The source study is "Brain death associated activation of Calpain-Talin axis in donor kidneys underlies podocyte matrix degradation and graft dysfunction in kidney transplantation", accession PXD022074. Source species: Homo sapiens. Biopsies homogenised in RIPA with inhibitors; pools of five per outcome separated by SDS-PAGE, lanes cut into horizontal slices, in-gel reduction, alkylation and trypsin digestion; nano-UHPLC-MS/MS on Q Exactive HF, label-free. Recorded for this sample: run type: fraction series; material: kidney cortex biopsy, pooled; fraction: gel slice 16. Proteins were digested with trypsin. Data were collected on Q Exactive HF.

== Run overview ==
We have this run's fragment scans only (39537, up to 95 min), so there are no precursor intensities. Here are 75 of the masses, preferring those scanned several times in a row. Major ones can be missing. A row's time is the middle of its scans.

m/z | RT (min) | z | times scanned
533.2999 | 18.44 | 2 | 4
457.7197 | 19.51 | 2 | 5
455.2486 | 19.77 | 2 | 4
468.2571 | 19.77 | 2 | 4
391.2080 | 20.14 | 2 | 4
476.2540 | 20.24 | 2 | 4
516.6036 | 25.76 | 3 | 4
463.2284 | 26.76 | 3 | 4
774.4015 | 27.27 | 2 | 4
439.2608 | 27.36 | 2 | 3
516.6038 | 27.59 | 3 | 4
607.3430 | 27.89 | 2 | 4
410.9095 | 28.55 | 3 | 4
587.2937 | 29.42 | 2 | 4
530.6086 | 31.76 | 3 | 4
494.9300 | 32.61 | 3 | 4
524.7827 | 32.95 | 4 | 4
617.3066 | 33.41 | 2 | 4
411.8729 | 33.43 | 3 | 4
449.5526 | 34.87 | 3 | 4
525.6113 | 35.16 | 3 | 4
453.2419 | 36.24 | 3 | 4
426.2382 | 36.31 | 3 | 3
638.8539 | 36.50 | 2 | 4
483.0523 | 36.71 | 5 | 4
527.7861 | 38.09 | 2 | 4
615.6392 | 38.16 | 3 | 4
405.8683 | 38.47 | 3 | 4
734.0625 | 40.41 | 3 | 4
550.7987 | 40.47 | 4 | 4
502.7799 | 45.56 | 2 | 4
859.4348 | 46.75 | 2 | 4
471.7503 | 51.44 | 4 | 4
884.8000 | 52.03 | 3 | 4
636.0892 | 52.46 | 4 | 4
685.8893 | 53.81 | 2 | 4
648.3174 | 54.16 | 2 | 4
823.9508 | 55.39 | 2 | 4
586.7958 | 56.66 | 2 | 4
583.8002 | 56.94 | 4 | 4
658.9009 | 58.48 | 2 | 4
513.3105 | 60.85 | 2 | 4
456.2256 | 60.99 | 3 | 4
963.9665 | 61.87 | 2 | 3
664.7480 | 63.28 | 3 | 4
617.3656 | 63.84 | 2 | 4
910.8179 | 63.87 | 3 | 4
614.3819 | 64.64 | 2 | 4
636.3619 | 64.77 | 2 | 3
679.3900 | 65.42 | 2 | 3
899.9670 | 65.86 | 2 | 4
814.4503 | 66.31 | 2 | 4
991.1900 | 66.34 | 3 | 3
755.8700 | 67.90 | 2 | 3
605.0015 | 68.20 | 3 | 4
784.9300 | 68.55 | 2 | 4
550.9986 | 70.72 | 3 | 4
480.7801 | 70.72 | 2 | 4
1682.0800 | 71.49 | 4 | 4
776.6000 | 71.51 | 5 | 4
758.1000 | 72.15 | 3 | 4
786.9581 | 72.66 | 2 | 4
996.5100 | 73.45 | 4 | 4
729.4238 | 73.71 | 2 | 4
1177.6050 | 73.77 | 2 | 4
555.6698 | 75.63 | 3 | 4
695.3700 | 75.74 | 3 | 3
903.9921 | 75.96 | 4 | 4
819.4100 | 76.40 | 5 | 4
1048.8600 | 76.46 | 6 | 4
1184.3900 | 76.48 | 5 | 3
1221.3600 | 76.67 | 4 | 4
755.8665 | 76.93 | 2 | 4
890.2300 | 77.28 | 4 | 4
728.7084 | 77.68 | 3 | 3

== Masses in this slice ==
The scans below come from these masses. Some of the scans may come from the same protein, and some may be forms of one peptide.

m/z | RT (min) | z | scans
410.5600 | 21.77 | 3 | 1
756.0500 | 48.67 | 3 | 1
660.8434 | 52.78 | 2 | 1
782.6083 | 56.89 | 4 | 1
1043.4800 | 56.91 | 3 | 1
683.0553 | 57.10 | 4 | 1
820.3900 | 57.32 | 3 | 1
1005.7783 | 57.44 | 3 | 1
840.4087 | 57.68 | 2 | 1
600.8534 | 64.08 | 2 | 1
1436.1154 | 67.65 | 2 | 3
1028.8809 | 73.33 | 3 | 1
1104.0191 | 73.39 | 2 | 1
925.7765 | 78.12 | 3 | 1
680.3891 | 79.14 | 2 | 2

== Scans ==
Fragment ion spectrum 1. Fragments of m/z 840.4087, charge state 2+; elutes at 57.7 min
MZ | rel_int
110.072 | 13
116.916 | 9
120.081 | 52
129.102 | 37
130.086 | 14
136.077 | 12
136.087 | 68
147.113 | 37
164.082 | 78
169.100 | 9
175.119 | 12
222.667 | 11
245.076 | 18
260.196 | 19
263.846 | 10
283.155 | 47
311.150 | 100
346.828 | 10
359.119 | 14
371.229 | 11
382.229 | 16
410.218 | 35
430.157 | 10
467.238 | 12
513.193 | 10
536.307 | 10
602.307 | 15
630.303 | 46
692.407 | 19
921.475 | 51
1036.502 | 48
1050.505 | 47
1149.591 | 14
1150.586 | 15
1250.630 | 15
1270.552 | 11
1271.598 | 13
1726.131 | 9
Best candidate: (+26)-HFVGYPTNSDFELK - 85%
Source protein: Prostaglandin reductase 1 (PTGR1, Q14914)
Explained peaks:
m/z 311.150: b2
m/z 164.082: b1
m/z 136.087: a1
m/z 120.081: imm F
m/z 283.155: a2
m/z 1050.505: y9
m/z 630.303: b5
m/z 129.102: y1-H2O
m/z 147.113: y1
m/z 410.218: b3
m/z 260.196: y2
m/z 382.229: a3
m/z 602.307: a5
m/z 130.086: y1-NH3
m/z 110.072: imm H
m/z 136.077: imm Y
m/z 467.238: b4
m/z 371.229: y3-H2O
m/z 536.307: y4

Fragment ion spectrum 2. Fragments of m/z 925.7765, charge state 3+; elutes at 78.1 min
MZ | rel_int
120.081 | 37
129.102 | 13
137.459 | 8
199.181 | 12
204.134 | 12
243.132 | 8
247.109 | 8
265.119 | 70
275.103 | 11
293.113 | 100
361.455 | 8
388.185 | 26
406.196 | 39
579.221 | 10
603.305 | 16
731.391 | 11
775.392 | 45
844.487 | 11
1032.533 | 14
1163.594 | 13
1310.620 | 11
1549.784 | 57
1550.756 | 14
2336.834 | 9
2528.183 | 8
Best candidate: EYIIEGFENMPAAFMGMLKGDNLGK - 90%
Source protein: Prostaglandin reductase 1 (PTGR1, Q14914)
Explained peaks:
m/z 293.113: b2
m/z 265.119: a2
m/z 1549.784: y15
m/z 775.392: y15++
m/z 406.196: b3
m/z 120.081: imm F
m/z 388.185: b3-H2O
m/z 603.305: y6
m/z 1032.533: y10
m/z 129.102: y1-H2O
m/z 1163.594: y11
m/z 204.134: y2
m/z 844.487: y8
m/z 731.391: y7
m/z 275.103: b2-H2O
m/z 243.132: internal IE

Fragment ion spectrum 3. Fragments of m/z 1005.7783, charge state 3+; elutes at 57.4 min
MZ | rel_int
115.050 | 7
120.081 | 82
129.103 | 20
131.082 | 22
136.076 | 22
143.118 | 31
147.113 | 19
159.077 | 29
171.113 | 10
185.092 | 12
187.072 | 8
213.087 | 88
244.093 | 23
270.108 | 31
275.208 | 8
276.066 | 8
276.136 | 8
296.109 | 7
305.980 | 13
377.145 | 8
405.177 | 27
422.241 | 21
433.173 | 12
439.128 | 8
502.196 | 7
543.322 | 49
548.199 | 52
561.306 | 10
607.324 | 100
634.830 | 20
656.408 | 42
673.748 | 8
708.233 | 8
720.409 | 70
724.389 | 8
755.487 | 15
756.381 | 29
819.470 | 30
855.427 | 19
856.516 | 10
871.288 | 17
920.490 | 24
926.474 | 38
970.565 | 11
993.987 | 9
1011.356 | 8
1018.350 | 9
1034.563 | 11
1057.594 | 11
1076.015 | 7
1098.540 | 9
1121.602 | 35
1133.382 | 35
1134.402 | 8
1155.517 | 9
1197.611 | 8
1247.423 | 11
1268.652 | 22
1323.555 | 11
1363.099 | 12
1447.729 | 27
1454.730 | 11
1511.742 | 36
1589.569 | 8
Best candidate: ASPDGYDC(cam)YFDNVGGEFSNTVIGQM(ox)KK - 99%
Source protein: Prostaglandin reductase 1 (PTGR1, Q14914)
Explained peaks:
m/z 607.324: y5
m/z 213.087: internal PD
m/z 120.081: imm F
m/z 720.409: y6
m/z 548.199: internal PDGYD
m/z 543.322: y5-CH4SO
m/z 656.408: y6-CH4SO
m/z 1511.742: y14
m/z 1121.602: y10
m/z 270.108: internal PDG
m/z 143.118: internal IG-CO
m/z 819.470: y7
m/z 159.077: b2
m/z 756.381: y14++
m/z 244.093: internal GGE
m/z 136.076: imm Y
m/z 131.082: a2
m/z 1268.652: y11
m/z 422.241: y3
m/z 129.103: y1-H2O
m/z 634.830: y11++
m/z 147.113: y1
m/z 433.173: internal PDGY
m/z 185.092: internal SP
m/z 1454.730: y13
m/z 970.565: y9-CH4SO
m/z 1057.594: y10-CH4SO
m/z 1034.563: y9
m/z 561.306: y10++
m/z 171.113: internal IG
m/z 993.987: y18++
m/z 1155.517: y20++
m/z 276.136: internal M(ox)K
m/z 187.072: internal GE
m/z 377.145: internal FDN
m/z 439.128: internal YDC(cam)
m/z 708.233: internal PDGYDC(cam)
m/z 275.208: y2
m/z 1011.356: b9-H2O
m/z 276.066: internal DC(cam)
m/z 115.050: internal GG

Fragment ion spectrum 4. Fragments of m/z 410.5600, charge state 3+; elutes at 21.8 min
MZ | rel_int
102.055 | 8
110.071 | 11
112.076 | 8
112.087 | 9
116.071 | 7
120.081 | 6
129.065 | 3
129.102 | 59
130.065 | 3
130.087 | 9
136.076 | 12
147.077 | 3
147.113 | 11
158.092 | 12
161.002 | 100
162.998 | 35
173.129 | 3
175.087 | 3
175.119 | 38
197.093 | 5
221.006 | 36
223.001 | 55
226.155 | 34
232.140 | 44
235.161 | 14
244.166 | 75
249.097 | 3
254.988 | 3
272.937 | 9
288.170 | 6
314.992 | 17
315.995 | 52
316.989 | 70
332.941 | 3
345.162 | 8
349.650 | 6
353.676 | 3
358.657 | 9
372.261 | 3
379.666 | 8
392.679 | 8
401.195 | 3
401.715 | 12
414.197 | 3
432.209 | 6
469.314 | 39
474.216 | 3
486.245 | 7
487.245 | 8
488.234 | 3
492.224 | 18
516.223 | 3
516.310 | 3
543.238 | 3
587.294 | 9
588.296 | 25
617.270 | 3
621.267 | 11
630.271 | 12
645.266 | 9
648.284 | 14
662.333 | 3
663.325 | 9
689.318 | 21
Best candidate: SSKEESLPKPK - 90%
Source protein: MICOS complex subunit MIC27 (APOOL, Q6UXV4)
Explained peaks:
m/z 244.166: y2
m/z 129.102: y1-H2O
m/z 469.314: y4
m/z 226.155: y2-H2O
m/z 235.161: y4++
m/z 648.284: b6
m/z 630.271: b6-H2O
m/z 147.113: y1
m/z 130.087: y1-NH3
m/z 102.055: imm E
m/z 432.209: b4
m/z 372.261: y3
m/z 414.197: b4-H2O
m/z 147.077: a2
m/z 543.238: b5-H2O

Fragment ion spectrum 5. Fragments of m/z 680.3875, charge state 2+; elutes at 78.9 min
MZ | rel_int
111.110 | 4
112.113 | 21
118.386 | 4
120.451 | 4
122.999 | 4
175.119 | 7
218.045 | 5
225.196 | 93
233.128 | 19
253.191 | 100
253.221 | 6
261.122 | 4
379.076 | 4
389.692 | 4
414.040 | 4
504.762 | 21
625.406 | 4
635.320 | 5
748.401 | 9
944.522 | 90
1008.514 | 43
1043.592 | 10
Best candidate: unassigned

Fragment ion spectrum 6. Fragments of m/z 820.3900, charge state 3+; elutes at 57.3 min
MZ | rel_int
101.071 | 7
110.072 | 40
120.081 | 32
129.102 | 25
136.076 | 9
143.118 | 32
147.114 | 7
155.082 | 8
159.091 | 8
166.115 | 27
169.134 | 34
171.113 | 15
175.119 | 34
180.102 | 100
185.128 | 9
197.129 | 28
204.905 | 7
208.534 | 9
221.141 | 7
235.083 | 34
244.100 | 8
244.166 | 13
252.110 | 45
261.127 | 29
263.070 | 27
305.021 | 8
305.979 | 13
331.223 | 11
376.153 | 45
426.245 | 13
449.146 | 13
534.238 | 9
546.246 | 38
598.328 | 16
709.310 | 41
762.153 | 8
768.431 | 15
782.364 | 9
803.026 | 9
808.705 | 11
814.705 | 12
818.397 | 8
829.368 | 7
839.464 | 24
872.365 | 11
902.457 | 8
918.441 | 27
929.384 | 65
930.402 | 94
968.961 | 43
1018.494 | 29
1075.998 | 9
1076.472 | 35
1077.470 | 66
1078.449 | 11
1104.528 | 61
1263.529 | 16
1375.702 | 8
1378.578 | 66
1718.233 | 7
Best candidate: NHGDVTAEVMC(cam)PILEFEADRR - 90%
Source protein: V-type proton ATPase subunit d 2 (ATP6V0D2, Q8N8Y2)
Explained peaks:
m/z 1104.528: y19++
m/z 252.110: b2
m/z 968.961: y16++
m/z 110.072: imm H
m/z 175.119: y1
m/z 235.083: b2-NH3
m/z 120.081: imm F
m/z 1018.494: y17++
m/z 918.441: y15++
m/z 166.115: y2++
m/z 814.705: precursor-NH3+++
m/z 331.223: y2
m/z 1075.998: y18++
m/z 818.397: y13++

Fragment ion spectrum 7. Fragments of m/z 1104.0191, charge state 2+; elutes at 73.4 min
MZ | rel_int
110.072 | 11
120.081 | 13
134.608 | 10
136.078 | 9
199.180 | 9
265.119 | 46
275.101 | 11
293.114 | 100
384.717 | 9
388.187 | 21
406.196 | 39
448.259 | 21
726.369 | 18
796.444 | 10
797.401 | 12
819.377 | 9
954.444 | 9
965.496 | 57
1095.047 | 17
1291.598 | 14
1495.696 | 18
Best candidate: EYIIEGFENM(ox)PAAFMGMLK - 90%
Source protein: Prostaglandin reductase 1 (PTGR1, Q14914)
Explained peaks:
m/z 293.114: b2
m/z 965.496: y9
m/z 265.119: a2
m/z 406.196: b3
m/z 388.187: b3-H2O
m/z 448.259: y4
m/z 726.369: y6
m/z 120.081: imm F
m/z 797.401: y7
m/z 275.101: b2-H2O
m/z 136.078: imm Y

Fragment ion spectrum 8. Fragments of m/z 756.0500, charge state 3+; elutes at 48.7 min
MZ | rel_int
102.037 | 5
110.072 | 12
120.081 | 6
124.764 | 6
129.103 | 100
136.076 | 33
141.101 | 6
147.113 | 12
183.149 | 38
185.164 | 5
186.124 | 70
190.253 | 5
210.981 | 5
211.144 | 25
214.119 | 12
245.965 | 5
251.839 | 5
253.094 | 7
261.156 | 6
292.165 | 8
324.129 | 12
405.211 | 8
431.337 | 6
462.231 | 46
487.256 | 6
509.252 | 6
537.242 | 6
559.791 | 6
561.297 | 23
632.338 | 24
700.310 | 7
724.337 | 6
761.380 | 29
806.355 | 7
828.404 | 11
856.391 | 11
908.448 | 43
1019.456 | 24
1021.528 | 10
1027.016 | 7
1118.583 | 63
Best candidate: NVADHYGVYKPLFEAVGGSGGK with an M+1 precursor - 99%
Source protein: V-type proton ATPase subunit d 2 (ATP6V0D2, Q8N8Y2)
Explained peaks:
m/z 129.103: y1-H2O
m/z 186.124: a2
m/z 1118.583: y12
m/z 462.231: y6
m/z 908.448: y10
m/z 183.149: internal PL-CO
m/z 136.076: imm Y
m/z 761.380: y9
m/z 211.144: internal PL
m/z 1019.456: b9
m/z 632.338: y8
m/z 561.297: y7
m/z 214.119: b2
m/z 110.072: imm H
m/z 324.129: internal ADH
m/z 147.113: y1
m/z 856.391: b8
m/z 828.404: a8
m/z 1021.528: y11
m/z 292.165: internal YK
m/z 405.211: y5
m/z 700.310: b6
m/z 253.094: internal DH
m/z 559.791: y12++
m/z 487.256: internal PLFE
m/z 537.242: b5
m/z 261.156: y3
m/z 120.081: imm F

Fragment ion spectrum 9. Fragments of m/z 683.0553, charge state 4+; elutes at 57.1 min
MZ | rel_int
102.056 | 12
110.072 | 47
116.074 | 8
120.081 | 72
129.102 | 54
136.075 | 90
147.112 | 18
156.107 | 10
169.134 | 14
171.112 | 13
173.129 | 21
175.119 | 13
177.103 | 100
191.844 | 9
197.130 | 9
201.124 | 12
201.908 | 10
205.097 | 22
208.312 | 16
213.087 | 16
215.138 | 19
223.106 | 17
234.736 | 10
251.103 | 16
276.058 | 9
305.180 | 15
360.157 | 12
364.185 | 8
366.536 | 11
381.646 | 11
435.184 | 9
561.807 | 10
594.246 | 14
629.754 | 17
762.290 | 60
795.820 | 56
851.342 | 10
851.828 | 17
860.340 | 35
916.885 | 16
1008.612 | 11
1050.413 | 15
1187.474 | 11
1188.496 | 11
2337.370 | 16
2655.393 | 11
Best candidate: GFETVSYLLEGGSMAHEDFC(cam)GHTGK - 90%
Source protein: Pirin (PIR, O00625)
Explained peaks:
m/z 177.103: a2
m/z 136.075: imm Y
m/z 120.081: imm F
m/z 795.820: y15++
m/z 129.102: y1-H2O
m/z 110.072: imm H
m/z 860.340: y16++
m/z 205.097: b2
m/z 173.129: internal TV-CO
m/z 147.112: y1
m/z 851.828: y16-NH3++
m/z 223.106: internal SY-CO
m/z 629.754: y11++
m/z 251.103: internal SY
m/z 916.885: y17++
m/z 305.180: y3
m/z 1050.413: y9
m/z 594.246: y10++
m/z 201.124: internal TV
m/z 102.056: imm E
m/z 1187.474: y10
m/z 851.342: y16-H2O++
m/z 435.184: b4
m/z 364.185: internal SYL

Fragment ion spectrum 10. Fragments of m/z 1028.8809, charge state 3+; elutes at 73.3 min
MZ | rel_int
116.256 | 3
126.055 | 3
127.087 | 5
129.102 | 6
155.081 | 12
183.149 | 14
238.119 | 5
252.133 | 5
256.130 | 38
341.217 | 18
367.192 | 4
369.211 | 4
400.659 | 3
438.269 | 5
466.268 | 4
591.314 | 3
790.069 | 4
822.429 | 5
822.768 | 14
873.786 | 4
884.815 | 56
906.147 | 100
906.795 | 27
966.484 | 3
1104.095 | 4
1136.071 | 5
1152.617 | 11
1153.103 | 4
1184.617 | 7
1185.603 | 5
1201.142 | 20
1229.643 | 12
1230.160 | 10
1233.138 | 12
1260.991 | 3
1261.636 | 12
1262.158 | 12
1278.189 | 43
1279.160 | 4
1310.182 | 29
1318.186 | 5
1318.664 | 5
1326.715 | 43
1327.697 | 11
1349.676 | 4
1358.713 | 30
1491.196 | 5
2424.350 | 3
Best candidate: TGPLPPGPPPEIVIYQELRM(ox)EAFVVYR - 60%
Source protein: Prostaglandin reductase 1 (PTGR1, Q14914), if the peptide is right
Explained peaks:
m/z 1278.189: y22-CH4SO++
m/z 1326.715: y23-CH4SO++
m/z 256.130: b3
m/z 1358.713: y23++
m/z 1310.182: y22++
m/z 1201.142: y20-CH4SO++
m/z 341.217: a4
m/z 1233.138: y20++
m/z 1261.636: y21++
m/z 1152.617: y19-CH4SO++
m/z 1184.617: y19++
m/z 438.269: a5
m/z 252.133: internal PPG
m/z 238.119: b3-H2O
m/z 369.211: b4
m/z 466.268: b5

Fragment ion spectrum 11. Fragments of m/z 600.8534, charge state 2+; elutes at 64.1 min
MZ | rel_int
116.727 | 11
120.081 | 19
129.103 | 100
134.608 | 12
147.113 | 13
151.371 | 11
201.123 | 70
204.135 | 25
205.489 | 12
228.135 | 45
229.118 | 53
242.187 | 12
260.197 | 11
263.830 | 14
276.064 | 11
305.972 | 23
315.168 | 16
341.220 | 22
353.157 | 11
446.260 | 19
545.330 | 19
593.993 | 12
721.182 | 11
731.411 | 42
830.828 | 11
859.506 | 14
Best candidate: DLLKWVLEGK - 99%
Source protein: Prostaglandin reductase 1 (PTGR1, Q14914)
Explained peaks:
m/z 129.103: y1-H2O
m/z 201.123: a2
m/z 229.118: b2
m/z 731.411: y6
m/z 204.135: y2
m/z 446.260: y4
m/z 545.330: y5
m/z 315.168: y3-H2O
m/z 859.506: y7
m/z 147.113: y1
m/z 242.187: internal LK

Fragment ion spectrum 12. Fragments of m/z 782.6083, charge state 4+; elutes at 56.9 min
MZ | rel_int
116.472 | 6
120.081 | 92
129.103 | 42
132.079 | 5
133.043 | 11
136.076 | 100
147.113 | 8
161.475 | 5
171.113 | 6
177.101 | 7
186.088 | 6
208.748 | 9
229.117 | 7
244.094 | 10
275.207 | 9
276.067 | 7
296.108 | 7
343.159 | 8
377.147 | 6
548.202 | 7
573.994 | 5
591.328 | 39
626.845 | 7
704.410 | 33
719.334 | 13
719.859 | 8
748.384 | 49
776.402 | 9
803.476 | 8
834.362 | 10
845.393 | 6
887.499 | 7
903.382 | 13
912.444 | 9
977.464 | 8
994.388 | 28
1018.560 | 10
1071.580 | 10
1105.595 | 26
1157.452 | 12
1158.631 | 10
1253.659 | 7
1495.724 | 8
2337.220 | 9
Best candidate: KASPDGYDC(cam)YFDNVGGEFSNTVIGQMKK - 99%
Source protein: Prostaglandin reductase 1 (PTGR1, Q14914)
Explained peaks:
m/z 136.076: imm Y
m/z 120.081: imm F
m/z 748.384: y14++
m/z 129.103: y1-H2O
m/z 591.328: y5
m/z 704.410: y6
m/z 994.388: b9
m/z 1105.595: y10
m/z 719.334: b7
m/z 1157.452: b10
m/z 133.043: imm C(cam)
m/z 244.094: internal GGE
m/z 834.362: b8
m/z 1018.560: y9
m/z 912.444: y17++
m/z 275.207: y2
m/z 719.859: y13++
m/z 977.464: y18-NH3++
m/z 343.159: internal VGGE
m/z 147.113: y1
m/z 803.476: y7
m/z 626.845: y11++
m/z 887.499: y8-NH3
m/z 171.113: internal IG
m/z 377.147: internal FDN
m/z 186.088: internal GQ

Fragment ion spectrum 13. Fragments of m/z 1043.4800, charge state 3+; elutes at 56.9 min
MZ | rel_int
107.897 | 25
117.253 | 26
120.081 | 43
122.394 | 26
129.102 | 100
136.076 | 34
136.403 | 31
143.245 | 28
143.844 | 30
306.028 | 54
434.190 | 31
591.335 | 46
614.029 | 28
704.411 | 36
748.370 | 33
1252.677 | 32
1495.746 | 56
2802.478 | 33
Best candidate: KASPDGYDC(cam)YFDNVGGEFSNTVIGQMKK with an M+1 precursor - 55%
Source protein: Prostaglandin reductase 1 (PTGR1, Q14914), if the peptide is right
Explained peaks:
m/z 129.102: y1-H2O
m/z 1495.746: y14
m/z 591.335: y5
m/z 120.081: imm F
m/z 704.411: y6
m/z 136.076: imm Y
m/z 748.370: y14++
m/z 1252.677: y11

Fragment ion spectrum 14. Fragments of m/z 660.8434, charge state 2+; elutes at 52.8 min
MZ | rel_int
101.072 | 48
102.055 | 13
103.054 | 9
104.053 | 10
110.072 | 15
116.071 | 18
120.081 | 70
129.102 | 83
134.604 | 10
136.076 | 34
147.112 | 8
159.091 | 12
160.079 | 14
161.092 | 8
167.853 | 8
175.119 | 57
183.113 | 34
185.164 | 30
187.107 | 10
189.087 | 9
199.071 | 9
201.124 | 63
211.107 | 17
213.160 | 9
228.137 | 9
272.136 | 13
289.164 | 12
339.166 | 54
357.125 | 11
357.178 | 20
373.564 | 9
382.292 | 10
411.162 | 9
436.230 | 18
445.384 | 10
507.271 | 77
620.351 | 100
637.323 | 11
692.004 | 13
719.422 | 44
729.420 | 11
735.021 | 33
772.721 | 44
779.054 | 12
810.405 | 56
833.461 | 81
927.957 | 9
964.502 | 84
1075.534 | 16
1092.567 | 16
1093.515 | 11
Best candidate: EVQMNVLAFNR - 99%
Source protein: V-type proton ATPase subunit d 2 (ATP6V0D2, Q8N8Y2)
Explained peaks:
m/z 620.351: y5
m/z 964.502: y8
m/z 833.461: y7
m/z 507.271: y4
m/z 120.081: imm F
m/z 201.124: a2
m/z 175.119: y1
m/z 339.166: b3-H2O
m/z 101.072: imm Q
m/z 719.422: y6
m/z 185.164: internal VL-CO
m/z 357.178: b3
m/z 436.230: y3
m/z 211.107: b2-H2O
m/z 1075.534: y9-NH3
m/z 1092.567: y9
m/z 102.055: a1
m/z 272.136: y2-NH3
m/z 289.164: y2
m/z 104.053: imm M
m/z 213.160: internal VL
m/z 228.137: internal VQ

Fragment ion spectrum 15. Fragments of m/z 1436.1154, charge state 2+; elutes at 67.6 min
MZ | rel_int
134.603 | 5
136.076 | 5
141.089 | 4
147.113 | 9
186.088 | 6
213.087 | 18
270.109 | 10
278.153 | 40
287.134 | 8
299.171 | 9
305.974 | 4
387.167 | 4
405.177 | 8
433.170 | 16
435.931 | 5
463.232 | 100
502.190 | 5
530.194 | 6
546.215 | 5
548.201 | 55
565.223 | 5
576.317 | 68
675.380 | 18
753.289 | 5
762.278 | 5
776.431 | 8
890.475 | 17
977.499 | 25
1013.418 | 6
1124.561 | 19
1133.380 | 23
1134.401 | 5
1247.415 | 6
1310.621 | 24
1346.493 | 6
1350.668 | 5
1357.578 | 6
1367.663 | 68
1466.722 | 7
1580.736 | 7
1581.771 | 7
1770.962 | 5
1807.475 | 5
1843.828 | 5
Against scan 3, this peptide measures about 144.10 Da lighter. The peaks in common include scan 3's y1. Shifted by that mass: that scan's y5 to 463.232 (y4 here), y6 to 576.317 (y5 here), y7 to 675.380 (y6 here), y9 to 890.475 (y8 here), y10 to 977.499 (y9 here).
Best candidate: ASPDGYDC(cam)YFDNVGGEFSNTVIGQMK - 90%
Source protein: Prostaglandin reductase 1 (PTGR1, Q14914)
Explained peaks:
m/z 463.232: y4
m/z 576.317: y5
m/z 1367.663: y13
m/z 548.201: internal PDGYD
m/z 278.153: y2
m/z 977.499: y9
m/z 1310.621: y12
m/z 1124.561: y10
m/z 213.087: internal PD
m/z 675.380: y6
m/z 890.475: y8
m/z 433.170: internal PDGY
m/z 270.109: internal PDG
m/z 147.113: y1
m/z 299.171: internal IGQ
m/z 776.431: y7
m/z 1466.722: y14
m/z 186.088: internal GQ
m/z 136.076: imm Y

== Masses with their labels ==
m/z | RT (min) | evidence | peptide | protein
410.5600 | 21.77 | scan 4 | SSKEESLPKPK | APOOL
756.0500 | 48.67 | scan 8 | NVADHYGVYKPLFEAVGGSGGK with an M+1 precursor | ATP6V0D2
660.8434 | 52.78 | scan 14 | EVQMNVLAFNR | ATP6V0D2
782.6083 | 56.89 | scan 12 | KASPDGYDC(cam)YFDNVGGEFSNTVIGQMKK | PTGR1
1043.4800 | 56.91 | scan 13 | KASPDGYDC(cam)YFDNVGGEFSNTVIGQMKK with an M+1 precursor (uncertain) | PTGR1, if the peptide is right
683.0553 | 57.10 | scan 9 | GFETVSYLLEGGSMAHEDFC(cam)GHTGK | PIR
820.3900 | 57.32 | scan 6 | NHGDVTAEVMC(cam)PILEFEADRR | ATP6V0D2
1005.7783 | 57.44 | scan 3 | ASPDGYDC(cam)YFDNVGGEFSNTVIGQM(ox)KK | PTGR1
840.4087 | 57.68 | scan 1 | (+26)-HFVGYPTNSDFELK | PTGR1
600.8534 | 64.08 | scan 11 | DLLKWVLEGK | PTGR1
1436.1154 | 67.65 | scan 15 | ASPDGYDC(cam)YFDNVGGEFSNTVIGQMK | PTGR1
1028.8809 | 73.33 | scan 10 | TGPLPPGPPPEIVIYQELRM(ox)EAFVVYR (uncertain) | PTGR1, if the peptide is right
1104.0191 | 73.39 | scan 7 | EYIIEGFENM(ox)PAAFMGMLK | PTGR1
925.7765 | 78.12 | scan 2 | EYIIEGFENMPAAFMGMLKGDNLGK | PTGR1
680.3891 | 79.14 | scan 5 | unknown | -

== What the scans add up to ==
- Scans 1, 2, 3, 7, 11, 12 and 15: 7 peptides of Prostaglandin reductase 1 (PTGR1, Q14914). These scans cover residues 12-25, 205-232, 286-295 and 300-324 of its 329 residues. Scans 10 and 13 may belong here too.
- Scans 6, 8 and 14: 3 peptides of V-type proton ATPase subunit d 2 (ATP6V0D2, Q8N8Y2). These scans cover residues 199-219, 266-287 and 297-307 of its 350 residues.